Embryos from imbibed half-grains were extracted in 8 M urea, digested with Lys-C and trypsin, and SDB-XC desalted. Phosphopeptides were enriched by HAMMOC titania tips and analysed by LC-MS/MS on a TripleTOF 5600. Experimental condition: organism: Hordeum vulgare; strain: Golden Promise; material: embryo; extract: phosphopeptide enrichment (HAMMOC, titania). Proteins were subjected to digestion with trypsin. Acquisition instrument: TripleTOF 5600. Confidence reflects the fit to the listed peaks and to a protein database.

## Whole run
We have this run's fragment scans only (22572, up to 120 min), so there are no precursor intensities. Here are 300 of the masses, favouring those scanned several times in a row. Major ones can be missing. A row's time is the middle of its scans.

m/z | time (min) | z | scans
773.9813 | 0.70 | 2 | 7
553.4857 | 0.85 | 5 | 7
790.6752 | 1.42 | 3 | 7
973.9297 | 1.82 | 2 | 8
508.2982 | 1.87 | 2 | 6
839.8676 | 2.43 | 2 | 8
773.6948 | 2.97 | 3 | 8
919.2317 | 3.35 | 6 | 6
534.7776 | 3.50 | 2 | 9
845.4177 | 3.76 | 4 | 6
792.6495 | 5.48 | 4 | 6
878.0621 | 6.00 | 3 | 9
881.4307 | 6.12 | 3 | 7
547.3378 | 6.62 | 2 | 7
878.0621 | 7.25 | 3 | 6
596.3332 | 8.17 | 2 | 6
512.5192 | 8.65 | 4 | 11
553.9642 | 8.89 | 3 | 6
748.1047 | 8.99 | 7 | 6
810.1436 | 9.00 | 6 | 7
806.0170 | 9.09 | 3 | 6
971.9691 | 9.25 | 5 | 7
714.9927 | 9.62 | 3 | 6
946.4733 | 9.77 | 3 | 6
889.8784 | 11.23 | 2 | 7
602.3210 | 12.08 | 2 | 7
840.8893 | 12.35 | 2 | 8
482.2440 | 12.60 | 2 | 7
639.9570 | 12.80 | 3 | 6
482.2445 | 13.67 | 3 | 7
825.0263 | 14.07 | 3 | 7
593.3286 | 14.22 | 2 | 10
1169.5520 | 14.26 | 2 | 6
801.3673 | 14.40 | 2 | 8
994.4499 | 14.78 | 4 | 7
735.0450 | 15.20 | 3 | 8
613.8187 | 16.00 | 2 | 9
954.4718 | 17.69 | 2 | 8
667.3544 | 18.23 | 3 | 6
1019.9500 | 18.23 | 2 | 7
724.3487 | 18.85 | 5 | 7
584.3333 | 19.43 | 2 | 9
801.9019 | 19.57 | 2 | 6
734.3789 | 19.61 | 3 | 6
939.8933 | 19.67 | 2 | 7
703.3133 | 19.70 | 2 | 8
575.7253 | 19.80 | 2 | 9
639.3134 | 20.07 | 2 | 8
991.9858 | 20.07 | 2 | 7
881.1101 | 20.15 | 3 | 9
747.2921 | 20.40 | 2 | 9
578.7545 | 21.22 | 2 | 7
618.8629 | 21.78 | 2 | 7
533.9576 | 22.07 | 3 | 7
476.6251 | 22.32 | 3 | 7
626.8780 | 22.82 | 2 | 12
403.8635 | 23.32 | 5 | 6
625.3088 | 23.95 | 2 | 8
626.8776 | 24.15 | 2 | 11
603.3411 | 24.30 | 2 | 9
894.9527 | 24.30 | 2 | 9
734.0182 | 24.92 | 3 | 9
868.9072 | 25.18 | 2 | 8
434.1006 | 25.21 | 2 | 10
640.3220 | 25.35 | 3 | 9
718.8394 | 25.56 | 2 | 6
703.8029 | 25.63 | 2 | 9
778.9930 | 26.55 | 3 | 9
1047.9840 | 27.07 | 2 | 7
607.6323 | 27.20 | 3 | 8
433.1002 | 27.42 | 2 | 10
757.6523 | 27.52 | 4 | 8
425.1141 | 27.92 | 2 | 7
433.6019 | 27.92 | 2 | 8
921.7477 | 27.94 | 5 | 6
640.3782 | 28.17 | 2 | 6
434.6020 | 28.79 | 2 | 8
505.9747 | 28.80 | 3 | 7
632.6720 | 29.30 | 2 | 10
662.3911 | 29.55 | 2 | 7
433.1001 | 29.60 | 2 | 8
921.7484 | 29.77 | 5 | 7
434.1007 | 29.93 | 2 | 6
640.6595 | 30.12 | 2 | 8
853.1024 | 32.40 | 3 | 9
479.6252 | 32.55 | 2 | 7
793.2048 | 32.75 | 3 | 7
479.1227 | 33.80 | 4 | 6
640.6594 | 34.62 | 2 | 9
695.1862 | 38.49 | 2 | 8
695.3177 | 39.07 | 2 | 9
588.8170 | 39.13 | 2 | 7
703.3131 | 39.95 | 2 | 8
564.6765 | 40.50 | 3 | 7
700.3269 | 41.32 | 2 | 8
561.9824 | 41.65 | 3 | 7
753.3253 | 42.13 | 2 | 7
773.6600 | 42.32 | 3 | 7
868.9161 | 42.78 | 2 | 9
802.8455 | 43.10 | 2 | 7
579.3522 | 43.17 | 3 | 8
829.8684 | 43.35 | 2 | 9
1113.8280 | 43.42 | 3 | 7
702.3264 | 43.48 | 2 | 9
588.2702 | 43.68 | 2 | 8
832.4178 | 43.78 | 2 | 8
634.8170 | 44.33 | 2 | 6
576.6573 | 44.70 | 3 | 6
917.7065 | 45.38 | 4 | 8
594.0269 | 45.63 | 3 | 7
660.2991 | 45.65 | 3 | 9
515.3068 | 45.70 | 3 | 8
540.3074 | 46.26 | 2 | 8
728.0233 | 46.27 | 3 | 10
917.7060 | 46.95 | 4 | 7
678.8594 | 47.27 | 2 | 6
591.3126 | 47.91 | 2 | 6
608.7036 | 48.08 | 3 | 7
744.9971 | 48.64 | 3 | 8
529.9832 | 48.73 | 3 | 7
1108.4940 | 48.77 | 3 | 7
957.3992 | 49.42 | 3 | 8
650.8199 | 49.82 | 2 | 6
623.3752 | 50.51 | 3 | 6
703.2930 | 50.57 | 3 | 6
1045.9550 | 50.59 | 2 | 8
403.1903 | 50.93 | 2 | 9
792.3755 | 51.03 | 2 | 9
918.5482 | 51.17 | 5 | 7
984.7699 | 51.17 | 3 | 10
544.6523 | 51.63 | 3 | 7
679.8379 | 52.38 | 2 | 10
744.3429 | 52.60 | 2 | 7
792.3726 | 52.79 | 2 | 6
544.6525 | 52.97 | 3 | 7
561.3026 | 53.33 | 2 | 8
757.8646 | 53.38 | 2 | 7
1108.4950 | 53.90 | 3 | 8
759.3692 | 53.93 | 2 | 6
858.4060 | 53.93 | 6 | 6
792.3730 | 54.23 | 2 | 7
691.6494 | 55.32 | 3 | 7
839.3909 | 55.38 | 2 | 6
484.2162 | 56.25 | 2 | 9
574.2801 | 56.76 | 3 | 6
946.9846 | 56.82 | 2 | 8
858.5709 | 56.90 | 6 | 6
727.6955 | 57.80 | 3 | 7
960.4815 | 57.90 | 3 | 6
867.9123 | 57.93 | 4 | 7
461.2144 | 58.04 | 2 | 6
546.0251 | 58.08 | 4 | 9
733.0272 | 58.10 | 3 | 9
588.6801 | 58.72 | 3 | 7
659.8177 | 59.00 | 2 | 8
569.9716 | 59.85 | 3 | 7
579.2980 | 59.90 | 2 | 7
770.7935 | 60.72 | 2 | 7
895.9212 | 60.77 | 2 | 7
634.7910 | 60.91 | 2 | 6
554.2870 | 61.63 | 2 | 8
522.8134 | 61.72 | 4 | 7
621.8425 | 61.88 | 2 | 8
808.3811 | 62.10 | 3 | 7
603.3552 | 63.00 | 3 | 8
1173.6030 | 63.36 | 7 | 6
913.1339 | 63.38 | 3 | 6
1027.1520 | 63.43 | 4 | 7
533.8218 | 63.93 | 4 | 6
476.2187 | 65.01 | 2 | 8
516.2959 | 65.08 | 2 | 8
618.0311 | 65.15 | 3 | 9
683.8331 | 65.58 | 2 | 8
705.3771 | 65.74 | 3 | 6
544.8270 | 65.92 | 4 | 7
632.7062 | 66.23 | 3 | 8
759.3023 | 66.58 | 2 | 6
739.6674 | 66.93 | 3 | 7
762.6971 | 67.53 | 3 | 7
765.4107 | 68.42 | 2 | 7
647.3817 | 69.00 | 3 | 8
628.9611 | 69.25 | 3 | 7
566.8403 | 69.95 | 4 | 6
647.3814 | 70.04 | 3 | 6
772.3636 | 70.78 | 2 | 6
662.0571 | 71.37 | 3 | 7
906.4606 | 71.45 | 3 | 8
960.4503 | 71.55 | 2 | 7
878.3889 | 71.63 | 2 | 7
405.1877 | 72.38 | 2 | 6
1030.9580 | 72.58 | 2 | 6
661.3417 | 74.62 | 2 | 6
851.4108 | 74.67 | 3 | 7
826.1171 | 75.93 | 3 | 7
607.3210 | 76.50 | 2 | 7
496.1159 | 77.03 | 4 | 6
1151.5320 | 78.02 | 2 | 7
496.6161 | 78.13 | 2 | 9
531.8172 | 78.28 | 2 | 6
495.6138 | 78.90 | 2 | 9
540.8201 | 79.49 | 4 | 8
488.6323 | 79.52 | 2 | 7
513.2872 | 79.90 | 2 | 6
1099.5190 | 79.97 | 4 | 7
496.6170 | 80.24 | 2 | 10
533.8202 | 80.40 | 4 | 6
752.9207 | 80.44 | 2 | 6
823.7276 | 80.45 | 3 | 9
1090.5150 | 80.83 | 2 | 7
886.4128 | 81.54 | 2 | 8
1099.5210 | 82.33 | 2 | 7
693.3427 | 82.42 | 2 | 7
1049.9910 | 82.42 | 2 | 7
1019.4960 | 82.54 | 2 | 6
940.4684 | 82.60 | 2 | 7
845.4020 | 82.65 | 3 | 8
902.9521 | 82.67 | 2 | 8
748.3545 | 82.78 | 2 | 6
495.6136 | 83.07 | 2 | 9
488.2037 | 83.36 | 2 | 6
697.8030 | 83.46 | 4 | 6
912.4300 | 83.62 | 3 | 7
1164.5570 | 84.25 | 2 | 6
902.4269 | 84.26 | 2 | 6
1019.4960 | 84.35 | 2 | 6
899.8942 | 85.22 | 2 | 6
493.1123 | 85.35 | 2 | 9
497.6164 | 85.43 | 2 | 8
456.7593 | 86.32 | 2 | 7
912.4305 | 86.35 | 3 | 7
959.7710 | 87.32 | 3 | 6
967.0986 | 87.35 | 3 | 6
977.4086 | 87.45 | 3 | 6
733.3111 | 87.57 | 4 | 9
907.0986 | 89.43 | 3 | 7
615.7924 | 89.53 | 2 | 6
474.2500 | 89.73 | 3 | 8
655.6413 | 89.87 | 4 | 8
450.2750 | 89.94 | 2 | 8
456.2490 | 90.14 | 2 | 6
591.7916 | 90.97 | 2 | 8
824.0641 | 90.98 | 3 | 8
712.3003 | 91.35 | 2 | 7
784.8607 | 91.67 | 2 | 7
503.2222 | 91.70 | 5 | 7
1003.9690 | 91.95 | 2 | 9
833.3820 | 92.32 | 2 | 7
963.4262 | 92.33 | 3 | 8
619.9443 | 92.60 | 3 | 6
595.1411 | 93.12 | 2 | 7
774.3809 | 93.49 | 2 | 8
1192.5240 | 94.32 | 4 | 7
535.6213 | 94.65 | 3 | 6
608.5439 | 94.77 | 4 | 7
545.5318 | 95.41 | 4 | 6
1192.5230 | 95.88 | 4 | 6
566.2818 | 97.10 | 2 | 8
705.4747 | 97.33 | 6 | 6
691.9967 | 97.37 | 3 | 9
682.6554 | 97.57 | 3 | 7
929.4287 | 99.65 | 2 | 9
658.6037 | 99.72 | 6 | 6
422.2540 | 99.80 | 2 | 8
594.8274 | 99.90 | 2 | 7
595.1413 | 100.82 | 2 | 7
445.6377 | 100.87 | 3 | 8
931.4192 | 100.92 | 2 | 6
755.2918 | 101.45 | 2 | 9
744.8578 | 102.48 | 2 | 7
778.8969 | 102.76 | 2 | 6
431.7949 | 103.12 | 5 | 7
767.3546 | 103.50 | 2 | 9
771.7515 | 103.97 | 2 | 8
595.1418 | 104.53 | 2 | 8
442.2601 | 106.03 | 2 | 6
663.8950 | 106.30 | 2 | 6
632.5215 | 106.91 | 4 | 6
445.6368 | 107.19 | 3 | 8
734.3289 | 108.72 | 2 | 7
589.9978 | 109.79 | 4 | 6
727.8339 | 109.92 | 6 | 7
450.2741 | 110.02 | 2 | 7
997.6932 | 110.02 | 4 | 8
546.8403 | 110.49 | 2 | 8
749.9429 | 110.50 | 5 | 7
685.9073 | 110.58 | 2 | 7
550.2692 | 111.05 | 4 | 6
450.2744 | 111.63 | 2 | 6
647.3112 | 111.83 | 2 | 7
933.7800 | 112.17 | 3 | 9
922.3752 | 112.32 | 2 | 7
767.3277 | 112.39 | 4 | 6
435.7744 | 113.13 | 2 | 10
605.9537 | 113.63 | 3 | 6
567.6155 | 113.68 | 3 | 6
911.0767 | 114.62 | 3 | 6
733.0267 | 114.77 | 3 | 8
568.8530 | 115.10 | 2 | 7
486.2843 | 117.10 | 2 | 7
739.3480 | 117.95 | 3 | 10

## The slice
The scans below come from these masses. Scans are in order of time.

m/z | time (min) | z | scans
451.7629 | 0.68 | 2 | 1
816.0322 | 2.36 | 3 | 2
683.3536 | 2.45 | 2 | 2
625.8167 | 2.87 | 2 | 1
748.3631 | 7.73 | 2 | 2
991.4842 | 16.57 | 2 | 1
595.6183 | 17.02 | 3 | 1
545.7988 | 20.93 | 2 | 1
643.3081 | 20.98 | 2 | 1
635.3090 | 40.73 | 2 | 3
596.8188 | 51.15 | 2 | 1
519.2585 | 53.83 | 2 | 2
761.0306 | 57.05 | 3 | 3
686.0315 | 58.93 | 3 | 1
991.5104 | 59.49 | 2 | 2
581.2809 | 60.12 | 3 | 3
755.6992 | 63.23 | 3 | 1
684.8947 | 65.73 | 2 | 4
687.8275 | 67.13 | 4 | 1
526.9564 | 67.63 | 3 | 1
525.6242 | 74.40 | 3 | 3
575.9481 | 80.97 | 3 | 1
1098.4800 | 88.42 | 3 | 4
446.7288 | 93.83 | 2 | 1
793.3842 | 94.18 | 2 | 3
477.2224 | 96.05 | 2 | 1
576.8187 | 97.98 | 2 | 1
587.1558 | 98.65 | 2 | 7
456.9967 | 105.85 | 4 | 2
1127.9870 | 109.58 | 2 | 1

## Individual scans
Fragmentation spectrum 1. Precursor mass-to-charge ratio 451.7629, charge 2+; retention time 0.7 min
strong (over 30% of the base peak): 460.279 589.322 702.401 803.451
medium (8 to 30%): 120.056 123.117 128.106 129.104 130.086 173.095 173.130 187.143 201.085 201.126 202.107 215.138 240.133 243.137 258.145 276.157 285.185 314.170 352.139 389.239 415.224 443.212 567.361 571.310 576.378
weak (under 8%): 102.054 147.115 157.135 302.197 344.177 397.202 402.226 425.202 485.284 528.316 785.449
Assigned peaks:
m/z 147.115: y1+
m/z 276.157: y2+
m/z 389.239: y3+
m/z 460.279: y4+
m/z 589.322: y5+
m/z 702.401: y6+
m/z 803.451: y7+
m/z 402.226: y7++
m/z 201.126: b2+
m/z 129.104: y1-H2O+
m/z 130.086: y1-NH3+
m/z 258.145: y2-H2O+
m/z 571.310: y5-H2O+
m/z 785.449: y7-H2O+
m/z 173.130: a2+
m/z 187.143: internal TI-CO
m/z 215.138: internal TI
m/z 243.137: internal IE
m/z 314.170: internal IEA
m/z 415.224: internal TIEA
Proposed peptides:
1. VTIEALEK (high)

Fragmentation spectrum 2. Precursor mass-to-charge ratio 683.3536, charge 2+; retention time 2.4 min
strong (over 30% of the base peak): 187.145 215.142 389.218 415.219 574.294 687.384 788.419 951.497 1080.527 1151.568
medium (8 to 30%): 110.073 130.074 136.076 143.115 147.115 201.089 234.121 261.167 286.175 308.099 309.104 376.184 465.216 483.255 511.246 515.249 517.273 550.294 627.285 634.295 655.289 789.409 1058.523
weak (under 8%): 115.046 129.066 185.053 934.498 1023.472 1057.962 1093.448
Assigned peaks:
m/z 147.115: y1+
m/z 389.218: y4+
m/z 517.273: y5+
m/z 574.294: y6+
m/z 687.384: y7+
m/z 788.419: y8+
m/z 951.497: y9+
m/z 1080.527: y10+
m/z 1151.568: y11+
m/z 215.142: b2+
m/z 286.175: b3+
m/z 415.219: b4+
m/z 187.145: a2+
m/z 129.066: internal GA
m/z 201.089: internal AE
m/z 136.076: imm(Y)
Proposed peptides:
1. TLAEYTLGQGANK (high)

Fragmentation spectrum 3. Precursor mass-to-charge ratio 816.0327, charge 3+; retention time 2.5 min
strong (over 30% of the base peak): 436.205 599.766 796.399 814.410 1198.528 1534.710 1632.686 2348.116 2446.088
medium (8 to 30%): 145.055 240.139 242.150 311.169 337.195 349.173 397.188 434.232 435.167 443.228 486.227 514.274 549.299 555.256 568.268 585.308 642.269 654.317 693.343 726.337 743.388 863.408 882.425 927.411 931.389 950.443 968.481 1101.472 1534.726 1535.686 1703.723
Assigned peaks:
m/z 349.173: y3+
m/z 436.205: y4+
m/z 693.343: y7+
m/z 927.411: y9+
m/z 1101.472: y11+
m/z 1198.528: y12+
m/z 599.766: y12++
m/z 1632.686: y16+
m/z 1703.723: y17+
m/z 931.389: y19++
m/z 242.150: b3+
m/z 443.228: b5+
m/z 585.308: b7+
m/z 814.410: b10+
m/z 968.481: b12+
m/z 863.408: y9-CH4SO+
m/z 950.443: y10-CH4SO+
m/z 1534.710: y16-H3PO4+
m/z 882.425: y19-H3PO4++
m/z 568.268: b7-NH3+
m/z 654.317: b8-H2O+
m/z 726.337: b9-NH3+
m/z 796.399: b10-H2O+
m/z 2446.088: precursor+
m/z 435.167: internal PGLS(+79.97)
Proposed peptides:
1. VAANSAASAAPGLS(+79.97)PSSSM(+15.99)GSLSSDK (fairly high)

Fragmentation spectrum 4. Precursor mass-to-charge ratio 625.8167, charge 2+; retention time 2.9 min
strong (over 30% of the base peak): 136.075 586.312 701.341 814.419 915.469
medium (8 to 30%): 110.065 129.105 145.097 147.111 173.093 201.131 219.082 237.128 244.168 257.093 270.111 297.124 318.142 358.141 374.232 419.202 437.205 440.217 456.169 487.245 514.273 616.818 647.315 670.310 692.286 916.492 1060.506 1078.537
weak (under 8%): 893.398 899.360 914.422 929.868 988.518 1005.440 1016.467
Assigned peaks:
m/z 147.111: y1+
m/z 374.232: y4+
m/z 586.312: y6+
m/z 701.341: y7+
m/z 814.419: y8+
m/z 915.469: y9+
m/z 1078.537: y10+
m/z 173.093: b2+
m/z 437.205: b4+
m/z 1005.440: b10+
m/z 1060.506: y10-H2O+
m/z 318.142: b3-H2O+
m/z 145.097: a2+
m/z 616.818: precursor-H2O++
m/z 136.075: imm(Y)
Proposed peptides:
1. ATYTLDPDGAVK (high)

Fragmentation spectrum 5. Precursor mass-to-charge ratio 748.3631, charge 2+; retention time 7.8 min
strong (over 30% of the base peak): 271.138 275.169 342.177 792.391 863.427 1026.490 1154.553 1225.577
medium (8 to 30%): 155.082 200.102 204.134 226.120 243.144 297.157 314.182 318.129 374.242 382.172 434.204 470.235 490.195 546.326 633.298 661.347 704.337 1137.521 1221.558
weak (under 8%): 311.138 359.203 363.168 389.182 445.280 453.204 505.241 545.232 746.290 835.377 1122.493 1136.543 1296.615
Assigned peaks:
m/z 204.134: y2+
m/z 275.169: y3+
m/z 374.242: y4+
m/z 445.280: y5+
m/z 546.326: y6+
m/z 661.347: y7+
m/z 792.391: y8+
m/z 863.427: y9+
m/z 1026.490: y10+
m/z 1154.553: y11+
m/z 1225.577: y12+
m/z 1296.615: y13+
m/z 200.102: b3+
m/z 271.138: b4+
m/z 342.177: b5+
m/z 470.235: b6+
m/z 633.298: b7+
m/z 704.337: b8+
m/z 835.377: b9+
m/z 1122.493: b12+
m/z 1221.558: b13+
m/z 505.241: y10-NH3++
m/z 1136.543: y11-H2O+
m/z 1137.521: y11-NH3+
m/z 453.204: b6-NH3+
m/z 243.144: a4+
m/z 314.182: a5+
m/z 363.168: internal AQY
m/z 434.204: internal AAQY
Proposed peptides:
1. AGAAAQYAMDTAVAGK (high)

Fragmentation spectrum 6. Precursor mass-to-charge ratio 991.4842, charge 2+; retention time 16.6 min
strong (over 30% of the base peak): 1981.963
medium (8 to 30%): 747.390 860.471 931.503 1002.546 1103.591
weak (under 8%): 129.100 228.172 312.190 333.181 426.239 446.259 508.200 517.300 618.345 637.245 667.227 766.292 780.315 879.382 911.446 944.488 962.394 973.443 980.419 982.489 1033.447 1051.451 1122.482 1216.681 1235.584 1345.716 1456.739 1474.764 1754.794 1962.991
Assigned peaks:
m/z 333.181: y3+
m/z 446.259: y4+
m/z 517.300: y5+
m/z 618.345: y6+
m/z 747.390: y7+
m/z 860.471: y8+
m/z 931.503: y9+
m/z 1002.546: y10+
m/z 1103.591: y11+
m/z 1216.681: y12+
m/z 1345.716: y13+
m/z 1474.764: y14+
m/z 1754.794: y16+
m/z 228.172: b2+
m/z 508.200: b4+
m/z 637.245: b5+
m/z 766.292: b6+
m/z 879.382: b7+
m/z 980.419: b8+
m/z 1051.451: b9+
m/z 1122.482: b10+
m/z 1235.584: b11+
m/z 1456.739: y14-H2O+
m/z 962.394: b8-H2O+
m/z 1033.447: b9-H2O+
m/z 982.489: precursor-H2O++
m/z 1981.963: precursor+
Proposed peptides:
1. VKC(+47.98)EEELTAAIETALGEK (fairly high)

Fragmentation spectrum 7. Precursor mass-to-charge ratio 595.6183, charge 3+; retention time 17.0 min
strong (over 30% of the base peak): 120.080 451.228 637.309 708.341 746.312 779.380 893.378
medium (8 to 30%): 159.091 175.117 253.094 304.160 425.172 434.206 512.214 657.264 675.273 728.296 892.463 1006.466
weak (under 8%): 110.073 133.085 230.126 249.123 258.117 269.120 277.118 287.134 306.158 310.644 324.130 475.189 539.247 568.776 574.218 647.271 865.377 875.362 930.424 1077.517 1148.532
Assigned peaks:
m/z 175.117: y1+
m/z 304.160: y2+
m/z 451.228: y3+
m/z 637.309: y4+
m/z 708.341: y5+
m/z 779.380: y6+
m/z 892.463: y7+
m/z 425.172: b4+
m/z 512.214: b5+
m/z 675.273: b6+
m/z 746.312: b7+
m/z 893.378: b8+
m/z 1006.466: b9+
m/z 1077.517: b10+
m/z 539.247: b10++
m/z 1148.532: b11+
m/z 287.134: y2-NH3+
m/z 434.206: y3-NH3+
m/z 310.644: y4-NH3++
m/z 657.264: b6-H2O+
m/z 728.296: b7-H2O+
m/z 875.362: b8-H2O+
m/z 647.271: a6+
m/z 865.377: a8+
m/z 249.123: internal FE-CO
m/z 253.094: internal HD
m/z 277.118: internal FE
m/z 324.130: internal AHD
m/z 110.073: imm(H)
m/z 120.080: imm(F)
m/z 159.091: imm(W)
Proposed peptides:
1. TAHDSYAFLAAWFER (high)

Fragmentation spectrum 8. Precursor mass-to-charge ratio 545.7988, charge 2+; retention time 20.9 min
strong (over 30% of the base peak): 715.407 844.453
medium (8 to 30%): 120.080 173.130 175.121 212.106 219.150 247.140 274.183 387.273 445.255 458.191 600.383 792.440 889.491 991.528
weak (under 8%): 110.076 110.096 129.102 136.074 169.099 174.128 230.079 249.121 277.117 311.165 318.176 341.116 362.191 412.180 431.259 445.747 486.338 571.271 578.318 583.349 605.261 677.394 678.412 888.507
Assigned peaks:
m/z 175.121: y1+
m/z 274.183: y2+
m/z 387.273: y3+
m/z 486.338: y4+
m/z 600.383: y5+
m/z 715.407: y6+
m/z 844.453: y7+
m/z 991.528: y8+
m/z 247.140: b2+
m/z 605.261: b5+
m/z 583.349: y5-NH3+
m/z 219.150: a2+
m/z 230.079: internal DN
m/z 277.117: internal FE
m/z 458.191: internal EDNV
m/z 120.080: imm(F)
Proposed peptides:
1. VFEDNVLVR (high)

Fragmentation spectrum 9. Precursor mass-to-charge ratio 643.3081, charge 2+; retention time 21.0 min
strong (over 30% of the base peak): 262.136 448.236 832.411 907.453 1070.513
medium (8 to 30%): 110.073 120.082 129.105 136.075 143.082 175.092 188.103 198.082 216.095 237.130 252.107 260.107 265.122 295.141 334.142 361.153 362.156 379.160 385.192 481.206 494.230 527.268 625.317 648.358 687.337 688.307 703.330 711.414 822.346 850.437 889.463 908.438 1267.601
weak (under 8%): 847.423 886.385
Assigned peaks:
m/z 262.136: y2+
m/z 448.236: y4+
m/z 648.358: y6+
m/z 850.437: y7+
m/z 907.453: y8+
m/z 1070.513: y9+
m/z 216.095: b2+
m/z 379.160: b3+
m/z 832.411: y7-H2O+
m/z 361.153: b3-H2O+
m/z 188.103: a2+
m/z 136.075: imm(Y)
Proposed peptides:
1. NTYGW(+15.99)SISVDK (fairly high)

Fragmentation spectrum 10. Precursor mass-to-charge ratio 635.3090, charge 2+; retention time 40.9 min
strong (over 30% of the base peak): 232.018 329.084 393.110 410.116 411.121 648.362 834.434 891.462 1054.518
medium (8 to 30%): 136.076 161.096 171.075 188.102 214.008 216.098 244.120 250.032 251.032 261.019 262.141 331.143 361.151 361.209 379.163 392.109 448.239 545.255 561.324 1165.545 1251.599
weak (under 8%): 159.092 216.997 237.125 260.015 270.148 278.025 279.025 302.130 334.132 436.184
Relative to scan 9, the neutral mass is about 16.00 Da lighter. Shared peaks include that scan's b2+, b3+, y2+, y4+ and y6+. Moved by the same mass: scan 9's y7+ to 834.434, y8+ to 891.462, y9+ to 1054.518.
Assigned peaks:
m/z 262.141: y2+
m/z 361.209: y3+
m/z 448.239: y4+
m/z 561.324: y5+
m/z 648.362: y6+
m/z 834.434: y7+
m/z 891.462: y8+
m/z 1054.518: y9+
m/z 216.098: b2+
m/z 379.163: b3+
m/z 436.184: b4+
m/z 361.151: b3-H2O+
m/z 188.102: a2+
m/z 331.143: internal GWS
m/z 136.076: imm(Y)
m/z 159.092: imm(W)
Proposed peptides:
1. NTYGWSISVDK (high)

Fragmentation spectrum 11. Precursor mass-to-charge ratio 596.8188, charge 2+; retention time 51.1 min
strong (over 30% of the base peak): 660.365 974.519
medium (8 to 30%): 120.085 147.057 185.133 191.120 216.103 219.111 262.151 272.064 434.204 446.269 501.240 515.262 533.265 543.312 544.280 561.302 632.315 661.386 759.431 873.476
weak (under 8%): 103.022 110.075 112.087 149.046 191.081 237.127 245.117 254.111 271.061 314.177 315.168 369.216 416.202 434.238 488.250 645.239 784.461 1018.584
Assigned peaks:
m/z 262.151: y2+
m/z 446.269: y4+
m/z 561.302: y5+
m/z 660.365: y6+
m/z 759.431: y7+
m/z 873.476: y8+
m/z 974.519: y9+
m/z 219.111: b2+
m/z 434.204: b4+
m/z 533.265: b5+
m/z 544.280: y5-NH3+
m/z 515.262: b5-H2O+
m/z 191.120: a2+
m/z 112.087: imm(R-NH3)
Proposed peptides:
1. AFTNVVDAISR (high)

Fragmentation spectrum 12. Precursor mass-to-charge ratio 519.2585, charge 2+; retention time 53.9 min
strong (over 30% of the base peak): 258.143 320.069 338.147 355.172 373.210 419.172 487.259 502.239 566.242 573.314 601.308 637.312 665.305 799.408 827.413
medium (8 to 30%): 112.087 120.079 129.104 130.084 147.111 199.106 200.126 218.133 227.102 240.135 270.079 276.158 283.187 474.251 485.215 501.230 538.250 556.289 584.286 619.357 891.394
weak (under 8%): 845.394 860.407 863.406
Assigned peaks:
m/z 147.111: y1+
m/z 276.158: y2+
m/z 373.210: y3+
m/z 619.357: y5+
m/z 419.172: b3+
m/z 566.242: b4+
m/z 665.305: b5+
m/z 891.394: b7+
m/z 129.104: y1-H2O+
m/z 130.084: y1-NH3+
m/z 258.143: y2-H2O+
m/z 863.406: y7-H2O+
m/z 355.172: b3-CH4SO+
m/z 601.308: b5-CH4SO+
m/z 827.413: b7-CH4SO+
m/z 538.250: a4+
m/z 637.312: a5+
m/z 487.259: precursor-CH4SO++
m/z 112.087: imm(R-NH3)
m/z 120.079: imm(F)
Proposed peptides:
1. RM(+15.99)DFVPEK (high)

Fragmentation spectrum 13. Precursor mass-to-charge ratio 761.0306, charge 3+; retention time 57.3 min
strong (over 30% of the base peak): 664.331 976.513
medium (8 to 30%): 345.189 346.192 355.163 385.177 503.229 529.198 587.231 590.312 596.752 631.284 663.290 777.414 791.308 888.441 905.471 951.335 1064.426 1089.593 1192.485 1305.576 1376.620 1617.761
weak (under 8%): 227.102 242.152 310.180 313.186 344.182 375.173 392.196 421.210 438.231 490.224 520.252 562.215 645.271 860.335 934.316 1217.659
Assigned peaks:
m/z 310.180: y2+
m/z 438.231: y3+
m/z 664.331: y5+
m/z 777.414: y6+
m/z 905.471: y7+
m/z 976.513: y8+
m/z 1089.593: y9+
m/z 1217.659: y10+
m/z 375.173: b3+
m/z 503.229: b4+
m/z 631.284: b5+
m/z 791.308: b6+
m/z 951.335: b7+
m/z 1064.426: b8+
m/z 1192.485: b9+
m/z 1305.576: b10+
m/z 1376.620: b11+
m/z 1617.761: b13+
m/z 421.210: y3-NH3+
m/z 888.441: y7-NH3+
m/z 934.316: b7-NH3+
m/z 227.102: internal PE
m/z 242.152: internal LQ
m/z 313.186: internal QLA
m/z 355.163: internal PEQ
m/z 562.215: internal QC(+57.02)C(+57.02)L
Proposed peptides:
1. VM(+15.99)QQQC(+57.02)C(+57.02)LQLAQIPEQYK (high)

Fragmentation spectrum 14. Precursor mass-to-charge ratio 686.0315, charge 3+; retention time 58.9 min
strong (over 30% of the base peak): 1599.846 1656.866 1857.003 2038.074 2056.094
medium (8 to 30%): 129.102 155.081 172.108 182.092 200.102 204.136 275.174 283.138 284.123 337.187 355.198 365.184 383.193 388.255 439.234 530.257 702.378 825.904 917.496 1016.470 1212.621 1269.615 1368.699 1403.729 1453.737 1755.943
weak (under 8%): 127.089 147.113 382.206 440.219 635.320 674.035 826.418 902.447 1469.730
Assigned peaks:
m/z 147.113: y1+
m/z 204.136: y2+
m/z 275.174: y3+
m/z 388.255: y4+
m/z 917.496: y9+
m/z 1403.729: y13+
m/z 702.378: y13++
m/z 1599.846: y15+
m/z 1656.866: y16+
m/z 1755.943: y17+
m/z 1857.003: y18+
m/z 200.102: b2+
m/z 129.102: y1-H2O+
m/z 182.092: b2-H2O+
m/z 283.138: b3-H2O+
m/z 284.123: b3-NH3+
m/z 382.206: b4-H2O+
m/z 383.193: b4-NH3+
m/z 439.234: b5-H2O+
m/z 440.219: b5-NH3+
m/z 825.904: b16-H2O++
m/z 826.418: b16-NH3++
m/z 172.108: a2+
m/z 2056.094: precursor+
m/z 155.081: internal GP
m/z 355.198: internal TVGP
m/z 530.257: internal PGLFD
Proposed peptides:
1. QATVGPVNTDRPGLFDLAGK (high)

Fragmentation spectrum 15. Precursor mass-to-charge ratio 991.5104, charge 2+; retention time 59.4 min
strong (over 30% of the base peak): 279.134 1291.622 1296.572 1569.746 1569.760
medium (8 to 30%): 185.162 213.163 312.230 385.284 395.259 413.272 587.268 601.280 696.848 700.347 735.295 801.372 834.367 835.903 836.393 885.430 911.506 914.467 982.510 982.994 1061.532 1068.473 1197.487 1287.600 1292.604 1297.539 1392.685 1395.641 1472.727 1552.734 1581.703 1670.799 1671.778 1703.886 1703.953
Assigned peaks:
m/z 279.134: y2+
m/z 601.280: y5+
m/z 700.347: y6+
m/z 914.467: y8+
m/z 1287.600: y11+
m/z 1569.746: y14+
m/z 1670.799: y15+
m/z 835.903: y15++
m/z 885.430: y16++
m/z 213.163: b2+
m/z 312.230: b3+
m/z 413.272: b4+
m/z 1703.886: b16+
m/z 1552.734: y14-NH3+
m/z 395.259: b4-H2O+
m/z 185.162: a2+
m/z 385.284: a4+
m/z 982.510: precursor-H2O++
m/z 982.994: precursor-NH3++
Proposed peptides:
1. VLVTPGQC(+57.02)NVLTVHNAPY (fairly high)

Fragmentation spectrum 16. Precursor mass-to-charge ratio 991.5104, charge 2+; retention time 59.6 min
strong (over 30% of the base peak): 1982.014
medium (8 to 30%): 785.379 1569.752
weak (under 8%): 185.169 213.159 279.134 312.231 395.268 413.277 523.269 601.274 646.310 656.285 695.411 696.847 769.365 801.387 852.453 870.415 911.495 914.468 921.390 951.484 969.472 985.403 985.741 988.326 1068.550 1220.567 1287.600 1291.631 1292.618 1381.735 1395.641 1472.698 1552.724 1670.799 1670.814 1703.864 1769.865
The same precursor as scan 15 and at about the same time. Recurring here: scan 15's b4+, b16+, y2+, y5+, y8+, y11+, y14+ and y15+.
Assigned peaks:
m/z 279.134: y2+
m/z 601.274: y5+
m/z 801.387: y7+
m/z 914.468: y8+
m/z 1287.600: y11+
m/z 1472.698: y13+
m/z 1569.752: y14+
m/z 785.379: y14++
m/z 1670.799: y15+
m/z 1769.865: y16+
m/z 213.159: b2+
m/z 312.231: b3+
m/z 413.277: b4+
m/z 695.411: b7+
m/z 969.472: b9+
m/z 1068.550: b10+
m/z 1381.735: b13+
m/z 1703.864: b16+
m/z 852.453: b16++
m/z 1552.724: y14-NH3+
m/z 395.268: b4-H2O+
m/z 951.484: b9-H2O+
m/z 1982.014: precursor+
m/z 656.285: internal PGQC(+57.02)NV
Proposed peptides:
1. VLVTPGQC(+57.02)NVLTVHNAPY (high)

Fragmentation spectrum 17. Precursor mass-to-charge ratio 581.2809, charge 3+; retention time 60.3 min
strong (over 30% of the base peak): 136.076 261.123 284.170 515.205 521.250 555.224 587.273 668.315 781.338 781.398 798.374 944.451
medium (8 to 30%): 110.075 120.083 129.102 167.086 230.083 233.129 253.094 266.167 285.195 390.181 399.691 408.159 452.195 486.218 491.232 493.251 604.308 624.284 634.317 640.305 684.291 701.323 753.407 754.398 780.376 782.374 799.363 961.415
Assigned peaks:
m/z 284.170: y2+
m/z 587.273: y5+
m/z 701.323: y6+
m/z 798.374: y7+
m/z 399.691: y7++
m/z 555.224: b4+
m/z 668.315: b5+
m/z 781.398: b6+
m/z 944.451: b7+
m/z 129.102: y1-H2O+
m/z 684.291: y6-NH3+
m/z 780.376: y7-H2O+
m/z 781.338: y7-NH3+
m/z 390.181: b3-H2O+
m/z 491.232: b4-CH4SO+
m/z 233.129: internal PY-CO
m/z 253.094: internal DH
m/z 261.123: internal PY
m/z 408.159: internal PYM(+15.99)
m/z 120.083: imm(F)
m/z 136.076: imm(Y)
Proposed peptides:
1. FPYM(+15.99)LLYPNTSDHK (high)

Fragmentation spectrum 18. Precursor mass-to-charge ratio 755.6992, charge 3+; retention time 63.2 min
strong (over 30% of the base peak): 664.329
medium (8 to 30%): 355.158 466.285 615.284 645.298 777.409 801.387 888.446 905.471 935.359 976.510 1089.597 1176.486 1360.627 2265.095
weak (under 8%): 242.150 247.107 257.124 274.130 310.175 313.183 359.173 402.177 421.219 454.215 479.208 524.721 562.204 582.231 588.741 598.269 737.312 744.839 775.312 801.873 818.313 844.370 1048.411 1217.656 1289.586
Relative to scan 13, this peptide measures about 15.99 Da lighter. Recurring here: that scan's y2+, y5+, y6+, y7+, y8+, y9+ and y10+. Shifted by that mass: that scan's b3+ to 359.173, b5+ to 615.284, b6+ to 775.312, b7+ to 935.359, b9+ to 1176.486.
Assigned peaks:
m/z 310.175: y2+
m/z 664.329: y5+
m/z 777.409: y6+
m/z 905.471: y7+
m/z 976.510: y8+
m/z 1089.597: y9+
m/z 1217.656: y10+
m/z 359.173: b3+
m/z 615.284: b5+
m/z 775.312: b6+
m/z 935.359: b7+
m/z 1176.486: b9+
m/z 1289.586: b10+
m/z 1360.627: b11+
m/z 888.446: y7-NH3+
m/z 598.269: b5-NH3+
m/z 242.150: internal LQ
m/z 257.124: internal QQ
m/z 355.158: internal PEQ
m/z 402.177: internal C(+57.02)LQ
Proposed peptides:
1. VMQQQC(+57.02)C(+57.02)LQLAQIPEQYK (high)

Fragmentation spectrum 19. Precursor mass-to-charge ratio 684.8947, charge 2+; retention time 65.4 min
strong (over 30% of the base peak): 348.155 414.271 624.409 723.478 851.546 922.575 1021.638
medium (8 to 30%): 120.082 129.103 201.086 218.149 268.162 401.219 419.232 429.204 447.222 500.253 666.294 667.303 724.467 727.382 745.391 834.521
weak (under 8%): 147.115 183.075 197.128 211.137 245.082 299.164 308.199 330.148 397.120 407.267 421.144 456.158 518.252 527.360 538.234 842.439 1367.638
Assigned peaks:
m/z 147.115: y1+
m/z 218.149: y2+
m/z 414.271: y4+
m/z 527.360: y5+
m/z 624.409: y6+
m/z 723.478: y7+
m/z 851.546: y8+
m/z 922.575: y9+
m/z 1021.638: y10+
m/z 201.086: b2+
m/z 348.155: b3+
m/z 447.222: b4+
m/z 518.252: b5+
m/z 745.391: b7+
m/z 842.439: b8+
m/z 129.103: y1-H2O+
m/z 834.521: y8-NH3+
m/z 183.075: b2-H2O+
m/z 330.148: b3-H2O+
m/z 500.253: b5-H2O+
m/z 727.382: b7-H2O+
m/z 419.232: a4+
m/z 197.128: internal VP
m/z 308.199: internal PLP
m/z 407.267: internal VPLP
m/z 120.082: imm(F)
Proposed peptides:
1. EAFVAQVPLPVAK (high)

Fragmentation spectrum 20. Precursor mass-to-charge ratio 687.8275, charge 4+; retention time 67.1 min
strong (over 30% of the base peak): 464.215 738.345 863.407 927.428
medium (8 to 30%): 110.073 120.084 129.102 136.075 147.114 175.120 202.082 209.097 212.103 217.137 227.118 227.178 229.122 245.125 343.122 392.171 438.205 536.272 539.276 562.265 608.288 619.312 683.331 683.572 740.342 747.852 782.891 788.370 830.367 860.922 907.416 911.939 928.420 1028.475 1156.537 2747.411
Assigned peaks:
m/z 147.114: y1+
m/z 536.272: y5+
m/z 830.367: y7+
m/z 927.428: y8+
m/z 464.215: y8++
m/z 1028.475: y9+
m/z 1156.537: y10+
m/z 860.922: b15++
m/z 738.345: b19+++
m/z 129.102: y1-H2O+
m/z 788.370: b14-NH3++
m/z 683.331: precursor-H2O++++
m/z 683.572: precursor-NH3++++
m/z 227.178: internal LL
m/z 110.073: imm(H)
m/z 120.084: imm(F)
m/z 136.075: imm(Y)
Proposed peptides:
1. TKYDDFHLLN(+0.98)GSTVQTPFM(+15.99)SSTNK (fairly high)

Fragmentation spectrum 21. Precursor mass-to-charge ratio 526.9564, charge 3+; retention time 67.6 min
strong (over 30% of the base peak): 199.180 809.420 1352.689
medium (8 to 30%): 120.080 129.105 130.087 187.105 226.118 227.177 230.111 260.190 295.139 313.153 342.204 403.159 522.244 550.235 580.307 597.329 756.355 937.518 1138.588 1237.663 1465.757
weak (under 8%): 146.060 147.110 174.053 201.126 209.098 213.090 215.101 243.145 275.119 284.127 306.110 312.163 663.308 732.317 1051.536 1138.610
Assigned peaks:
m/z 147.110: y1+
m/z 597.329: y4+
m/z 809.420: y6+
m/z 937.518: y7+
m/z 1051.536: y8+
m/z 1138.588: y9+
m/z 1237.663: y10+
m/z 1352.689: y11+
m/z 1465.757: y12+
m/z 227.177: b2+
m/z 342.204: b3+
m/z 130.087: y1-NH3+
m/z 580.307: y4-NH3+
m/z 199.180: a2+
m/z 215.101: internal DV
m/z 243.145: internal NK
m/z 306.110: internal DW(+3.99)
m/z 403.159: internal PDW(+3.99)
m/z 120.080: imm(F)
Proposed peptides:
1. LIDVSNKPDW(+3.99)FLK (fairly high)

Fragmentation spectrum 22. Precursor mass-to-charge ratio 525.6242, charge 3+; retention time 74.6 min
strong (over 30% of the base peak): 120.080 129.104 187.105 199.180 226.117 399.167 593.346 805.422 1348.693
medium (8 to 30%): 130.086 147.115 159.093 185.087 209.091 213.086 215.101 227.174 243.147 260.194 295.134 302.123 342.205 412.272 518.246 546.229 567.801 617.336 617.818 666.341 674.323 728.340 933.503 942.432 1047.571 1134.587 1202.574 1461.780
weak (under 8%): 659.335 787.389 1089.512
Against scan 21, the neutral mass is about 4.00 Da lighter. Recurring here: scan 21's b2+, b3+ and y1+. Moved by the same mass: that scan's y4+ to 593.346, y6+ to 805.422, y7+ to 933.503, y9+ to 1134.587, y11+ to 1348.693.
Assigned peaks:
m/z 147.115: y1+
m/z 260.194: y2+
m/z 593.346: y4+
m/z 805.422: y6+
m/z 933.503: y7+
m/z 1047.571: y8+
m/z 1134.587: y9+
m/z 567.801: y9++
m/z 617.336: y10++
m/z 1348.693: y11+
m/z 1461.780: y12+
m/z 227.174: b2+
m/z 342.205: b3+
m/z 130.086: y1-NH3+
m/z 666.341: y11-NH3++
m/z 199.180: a2+
m/z 213.086: internal PD
m/z 215.101: internal DV
m/z 243.147: internal NK
m/z 399.167: internal PDW
m/z 120.080: imm(F)
m/z 159.093: imm(W)
Proposed peptides:
1. LIDVSNKPDWFLK (high)

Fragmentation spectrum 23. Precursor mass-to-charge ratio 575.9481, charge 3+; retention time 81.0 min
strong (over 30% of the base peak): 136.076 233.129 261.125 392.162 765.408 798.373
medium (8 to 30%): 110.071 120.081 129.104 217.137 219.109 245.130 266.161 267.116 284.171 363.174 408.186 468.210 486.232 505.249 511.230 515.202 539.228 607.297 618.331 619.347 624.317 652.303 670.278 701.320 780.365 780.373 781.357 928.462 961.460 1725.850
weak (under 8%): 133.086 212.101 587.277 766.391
Compared with scan 17, this peptide measures about 16.00 Da lighter. The peaks in common include that scan's y2+, y5+, y6+ and y7+. Shifted by that mass: scan 17's b4+ to 539.228, b6+ to 765.408, b7+ to 928.462.
Assigned peaks:
m/z 284.171: y2+
m/z 486.232: y4+
m/z 587.277: y5+
m/z 701.320: y6+
m/z 798.373: y7+
m/z 245.130: b2+
m/z 408.186: b3+
m/z 539.228: b4+
m/z 765.408: b6+
m/z 928.462: b7+
m/z 266.161: y2-H2O+
m/z 780.365: y7-H2O+
m/z 781.357: y7-NH3+
m/z 217.137: a2+
m/z 212.101: internal PN
m/z 233.129: internal PY-CO
m/z 261.125: internal PY
m/z 392.162: internal PYM
m/z 505.249: internal PYML
m/z 618.331: internal PYMLL
m/z 110.071: imm(H)
m/z 120.081: imm(F)
m/z 136.076: imm(Y)
Proposed peptides:
1. FPYMLLYPNTSDHK (high)

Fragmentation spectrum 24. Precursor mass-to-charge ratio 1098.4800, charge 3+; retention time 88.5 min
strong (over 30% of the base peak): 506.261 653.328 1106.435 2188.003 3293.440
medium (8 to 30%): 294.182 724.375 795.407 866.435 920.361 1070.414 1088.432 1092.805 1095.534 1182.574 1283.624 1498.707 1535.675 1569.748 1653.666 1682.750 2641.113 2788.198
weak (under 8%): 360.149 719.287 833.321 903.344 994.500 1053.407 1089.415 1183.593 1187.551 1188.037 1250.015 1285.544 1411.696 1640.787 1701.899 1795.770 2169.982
Assigned peaks:
m/z 294.182: y2+
m/z 506.261: y4+
m/z 653.328: y5+
m/z 724.375: y6+
m/z 795.407: y7+
m/z 866.435: y8+
m/z 994.500: y9+
m/z 1095.534: y10+
m/z 1182.574: y11+
m/z 1283.624: y12+
m/z 1411.696: y13+
m/z 1498.707: y14+
m/z 1569.748: y15+
m/z 1640.787: y16+
m/z 2188.003: y21+
m/z 1187.551: y22++
m/z 719.287: b7+
m/z 833.321: b8+
m/z 920.361: b9+
m/z 1106.435: b10+
m/z 1653.666: b15+
m/z 2641.113: b26+
m/z 2788.198: b27+
m/z 2169.982: y21-H2O+
m/z 903.344: b9-NH3+
m/z 1088.432: b10-H2O+
m/z 1089.415: b10-NH3+
m/z 1092.805: precursor-NH3+++
m/z 3293.440: precursor+
Proposed peptides:
1. SSTEEANNSWPSS(+79.97)PVAASQTSTQAAAFPDFK (fairly high)
2. SSTEEANNSWPS(+79.97)SPVAASQTSTQAAAFPDFK (very low)
Same sequence; the site is what is uncertain.

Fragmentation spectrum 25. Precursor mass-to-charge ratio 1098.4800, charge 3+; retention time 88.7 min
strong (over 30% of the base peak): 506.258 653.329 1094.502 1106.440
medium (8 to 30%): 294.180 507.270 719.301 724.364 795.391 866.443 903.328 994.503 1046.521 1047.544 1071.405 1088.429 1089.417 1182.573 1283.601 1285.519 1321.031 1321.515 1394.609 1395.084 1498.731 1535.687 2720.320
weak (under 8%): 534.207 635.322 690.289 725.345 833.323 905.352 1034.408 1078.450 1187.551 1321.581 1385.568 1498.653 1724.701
Same precursor as scan 24 and at about the same time. The peaks in common include scan 24's y5+, y6+, y7+, y8+, y9+, y11+, y14+ and y22++.
Assigned peaks:
m/z 294.180: y2+
m/z 506.258: y4+
m/z 653.329: y5+
m/z 724.364: y6+
m/z 795.391: y7+
m/z 866.443: y8+
m/z 994.503: y9+
m/z 1182.573: y11+
m/z 1498.731: y14+
m/z 1094.502: y21++
m/z 1187.551: y22++
m/z 534.207: b5+
m/z 833.323: b8+
m/z 1106.440: b10+
m/z 1724.701: b16+
m/z 635.322: y5-H2O+
m/z 903.328: b9-NH3+
m/z 1088.429: b10-H2O+
m/z 1089.417: b10-NH3+
m/z 1078.450: a10+
Proposed peptides:
1. SSTEEANNSWPSS(+79.97)PVAASQTSTQAAAFPDFK (medium)
2. SSTEEANNSWPS(+79.97)SPVAASQTSTQAAAFPDFK (very low)
Same sequence; the site is what is uncertain.

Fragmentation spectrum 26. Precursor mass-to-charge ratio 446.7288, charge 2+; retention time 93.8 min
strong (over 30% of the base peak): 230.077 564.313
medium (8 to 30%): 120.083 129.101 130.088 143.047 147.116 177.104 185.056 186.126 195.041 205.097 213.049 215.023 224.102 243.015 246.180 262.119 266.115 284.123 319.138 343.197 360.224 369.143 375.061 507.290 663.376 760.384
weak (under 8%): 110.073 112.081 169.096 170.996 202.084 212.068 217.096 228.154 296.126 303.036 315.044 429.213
Assigned peaks:
m/z 147.116: y1+
m/z 246.180: y2+
m/z 360.224: y3+
m/z 507.290: y4+
m/z 564.313: y5+
m/z 663.376: y6+
m/z 230.077: b2+
m/z 129.101: y1-H2O+
m/z 130.088: y1-NH3+
m/z 343.197: y3-NH3+
m/z 760.384: y7-NH3+
m/z 212.068: b2-H2O+
m/z 213.049: b2-NH3+
m/z 369.143: b4-NH3+
m/z 202.084: a2+
m/z 177.104: internal GF-CO
m/z 205.097: internal GF
m/z 262.119: internal FN
m/z 319.138: internal GFN
m/z 120.083: imm(F)
Proposed peptides:
1. DNVGFNVK (high)

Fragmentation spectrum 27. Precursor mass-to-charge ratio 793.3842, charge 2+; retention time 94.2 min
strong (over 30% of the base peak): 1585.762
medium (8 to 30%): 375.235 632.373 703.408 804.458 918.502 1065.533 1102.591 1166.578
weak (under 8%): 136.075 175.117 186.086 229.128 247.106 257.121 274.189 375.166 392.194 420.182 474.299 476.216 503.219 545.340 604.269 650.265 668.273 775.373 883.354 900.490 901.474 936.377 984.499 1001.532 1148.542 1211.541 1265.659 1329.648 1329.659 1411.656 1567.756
Assigned peaks:
m/z 175.117: y1+
m/z 274.189: y2+
m/z 375.235: y3+
m/z 474.299: y4+
m/z 545.340: y5+
m/z 632.373: y6+
m/z 703.408: y7+
m/z 804.458: y8+
m/z 918.502: y9+
m/z 1065.533: y10+
m/z 1166.578: y11+
m/z 1329.648: y12+
m/z 186.086: b3+
m/z 257.121: b4+
m/z 420.182: b5+
m/z 668.273: b7+
m/z 883.354: b9+
m/z 1211.541: b13+
m/z 1411.656: b15+
m/z 900.490: y9-H2O+
m/z 901.474: y9-NH3+
m/z 1001.532: y10-CH4SO+
m/z 1102.591: y11-CH4SO+
m/z 503.219: b6-H2O+
m/z 604.269: b7-CH4SO+
m/z 650.265: b7-H2O+
m/z 936.377: b10-H2O+
m/z 229.128: a4+
m/z 392.194: a5+
m/z 1585.762: precursor+
m/z 136.075: imm(Y)
Proposed peptides:
1. AGGAYTM(+15.99)NTASAVTVR (high)

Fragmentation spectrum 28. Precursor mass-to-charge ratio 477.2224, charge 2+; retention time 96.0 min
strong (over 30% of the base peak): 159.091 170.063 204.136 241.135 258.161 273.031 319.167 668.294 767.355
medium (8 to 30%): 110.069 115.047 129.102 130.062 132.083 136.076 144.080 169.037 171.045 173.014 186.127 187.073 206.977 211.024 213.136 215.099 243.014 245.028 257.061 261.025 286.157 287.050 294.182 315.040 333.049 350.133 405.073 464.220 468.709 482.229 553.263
Assigned peaks:
m/z 204.136: y2+
m/z 319.167: y3+
m/z 482.229: y4+
m/z 553.263: y5+
m/z 668.294: y6+
m/z 767.355: y7+
m/z 286.157: b2+
m/z 129.102: y1-H2O+
m/z 186.127: y2-H2O+
m/z 464.220: y4-H2O+
m/z 258.161: a2+
m/z 468.709: precursor-NH3++
m/z 187.073: internal DA
m/z 136.076: imm(Y)
m/z 159.091: imm(W)
Proposed peptides:
1. WVDAYDGK (high)

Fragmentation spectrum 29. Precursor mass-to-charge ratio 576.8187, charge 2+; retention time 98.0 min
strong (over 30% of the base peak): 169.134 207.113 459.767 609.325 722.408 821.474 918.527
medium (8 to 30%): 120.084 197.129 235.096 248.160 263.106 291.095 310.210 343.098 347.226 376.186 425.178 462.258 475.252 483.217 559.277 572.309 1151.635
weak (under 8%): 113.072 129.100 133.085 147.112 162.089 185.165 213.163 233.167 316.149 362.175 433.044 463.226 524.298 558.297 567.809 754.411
Assigned peaks:
m/z 147.112: y1+
m/z 248.160: y2+
m/z 347.226: y3+
m/z 462.258: y4+
m/z 609.325: y5+
m/z 722.408: y6+
m/z 821.474: y7+
m/z 918.527: y8+
m/z 459.767: y8++
m/z 129.100: y1-H2O+
m/z 524.298: y9-H2O++
m/z 207.113: a2+
m/z 567.809: precursor-H2O++
m/z 169.134: internal PV-CO
m/z 197.129: internal PV
m/z 310.210: internal PVL
m/z 316.149: internal DVT
m/z 376.186: internal LFD
m/z 475.252: internal VLFD
m/z 572.309: internal PVLFD
Proposed peptides:
1. SFPVLFDVTK (high)

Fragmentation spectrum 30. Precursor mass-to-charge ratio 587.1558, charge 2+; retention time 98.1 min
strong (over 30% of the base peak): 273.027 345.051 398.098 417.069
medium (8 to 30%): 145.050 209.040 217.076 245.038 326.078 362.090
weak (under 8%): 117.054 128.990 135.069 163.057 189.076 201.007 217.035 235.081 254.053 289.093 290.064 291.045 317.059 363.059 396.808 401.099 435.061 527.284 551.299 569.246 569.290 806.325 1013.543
Assigned peaks: no ion series assigned
Proposed peptides: no confident match

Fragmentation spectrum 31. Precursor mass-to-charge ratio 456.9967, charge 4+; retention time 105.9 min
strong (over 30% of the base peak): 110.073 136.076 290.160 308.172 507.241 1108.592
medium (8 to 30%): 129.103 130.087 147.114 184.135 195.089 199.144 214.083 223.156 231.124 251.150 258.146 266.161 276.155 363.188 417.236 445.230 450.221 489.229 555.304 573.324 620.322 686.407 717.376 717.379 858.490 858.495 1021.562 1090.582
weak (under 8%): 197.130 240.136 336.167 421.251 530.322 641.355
Assigned peaks:
m/z 147.114: y1+
m/z 276.155: y2+
m/z 363.188: y3+
m/z 450.221: y4+
m/z 507.241: y5+
m/z 620.322: y6+
m/z 717.379: y7+
m/z 266.161: b2+
m/z 573.324: b5+
m/z 686.407: b6+
m/z 858.495: b8+
m/z 1021.562: b9+
m/z 1108.592: b10+
m/z 129.103: y1-H2O+
m/z 130.087: y1-NH3+
m/z 258.146: y2-H2O+
m/z 489.229: y5-H2O+
m/z 1090.582: b10-H2O+
m/z 195.089: internal HG
m/z 223.156: internal IH-CO
m/z 251.150: internal IH
m/z 308.172: internal HGI
m/z 445.230: internal HGIH
m/z 110.073: imm(H)
m/z 136.076: imm(Y)
Proposed peptides:
1. KHGIHITAYSPLGSSEK (high)

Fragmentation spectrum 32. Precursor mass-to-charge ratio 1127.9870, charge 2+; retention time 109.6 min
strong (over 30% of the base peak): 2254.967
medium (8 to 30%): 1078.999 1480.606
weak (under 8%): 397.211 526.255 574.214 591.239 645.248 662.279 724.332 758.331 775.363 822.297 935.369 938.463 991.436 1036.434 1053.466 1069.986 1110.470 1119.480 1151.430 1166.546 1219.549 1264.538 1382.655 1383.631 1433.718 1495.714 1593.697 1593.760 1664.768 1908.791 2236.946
Assigned peaks:
m/z 397.211: y3+
m/z 526.255: y4+
m/z 822.297: y6+
m/z 935.369: y7+
m/z 1036.434: y8+
m/z 1151.430: y9+
m/z 1264.538: y10+
m/z 1480.606: y12+
m/z 1593.697: y13+
m/z 1908.791: y16+
m/z 591.239: b5+
m/z 662.279: b6+
m/z 775.363: b7+
m/z 991.436: b9+
m/z 1219.549: b11+
m/z 938.463: y8-H3PO4+
m/z 1053.466: y9-H3PO4+
m/z 1166.546: y10-H3PO4+
m/z 1382.655: y12-H3PO4+
m/z 1495.714: y13-H3PO4+
m/z 574.214: b5-NH3+
m/z 645.248: b6-NH3+
m/z 758.331: b7-NH3+
m/z 1078.999: precursor-H3PO4++
m/z 1119.480: precursor-NH3++
m/z 2254.967: precursor+
Proposed peptides:
1. QAFDEAISELDTLS(+79.97)EESYK (fairly high)

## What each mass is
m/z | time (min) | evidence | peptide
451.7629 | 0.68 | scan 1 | VTIEALEK
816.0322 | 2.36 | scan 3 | VAANSAASAAPGLS(+79.97)PSSSM(+15.99)GSLSSDK
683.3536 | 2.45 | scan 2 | TLAEYTLGQGANK
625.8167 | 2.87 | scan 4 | ATYTLDPDGAVK
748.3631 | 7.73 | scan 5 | AGAAAQYAMDTAVAGK
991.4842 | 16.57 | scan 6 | VKC(+47.98)EEELTAAIETALGEK
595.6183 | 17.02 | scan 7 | TAHDSYAFLAAWFER
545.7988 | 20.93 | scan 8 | VFEDNVLVR
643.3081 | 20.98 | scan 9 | NTYGW(+15.99)SISVDK
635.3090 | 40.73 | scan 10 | NTYGWSISVDK
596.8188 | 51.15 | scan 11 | AFTNVVDAISR
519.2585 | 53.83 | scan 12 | RM(+15.99)DFVPEK
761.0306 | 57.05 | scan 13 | VM(+15.99)QQQC(+57.02)C(+57.02)LQLAQIPEQYK
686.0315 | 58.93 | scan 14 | QATVGPVNTDRPGLFDLAGK
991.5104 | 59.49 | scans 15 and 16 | VLVTPGQC(+57.02)NVLTVHNAPY
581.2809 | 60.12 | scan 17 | FPYM(+15.99)LLYPNTSDHK
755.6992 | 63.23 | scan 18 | VMQQQC(+57.02)C(+57.02)LQLAQIPEQYK
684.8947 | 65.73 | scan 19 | EAFVAQVPLPVAK
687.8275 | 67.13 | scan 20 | TKYDDFHLLN(+0.98)GSTVQTPFM(+15.99)SSTNK
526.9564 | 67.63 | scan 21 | LIDVSNKPDW(+3.99)FLK
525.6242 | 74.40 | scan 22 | LIDVSNKPDWFLK
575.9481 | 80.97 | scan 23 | FPYMLLYPNTSDHK
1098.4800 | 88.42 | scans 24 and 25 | SSTEEANNSWPSS(+79.97)PVAASQTSTQAAAFPDFK (site uncertain)
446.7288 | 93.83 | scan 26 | DNVGFNVK
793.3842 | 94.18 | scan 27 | AGGAYTM(+15.99)NTASAVTVR
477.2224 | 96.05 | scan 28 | WVDAYDGK
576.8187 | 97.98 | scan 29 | SFPVLFDVTK
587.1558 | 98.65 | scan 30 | unlabelled
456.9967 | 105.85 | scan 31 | KHGIHITAYSPLGSSEK
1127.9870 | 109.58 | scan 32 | QAFDEAISELDTLS(+79.97)EESYK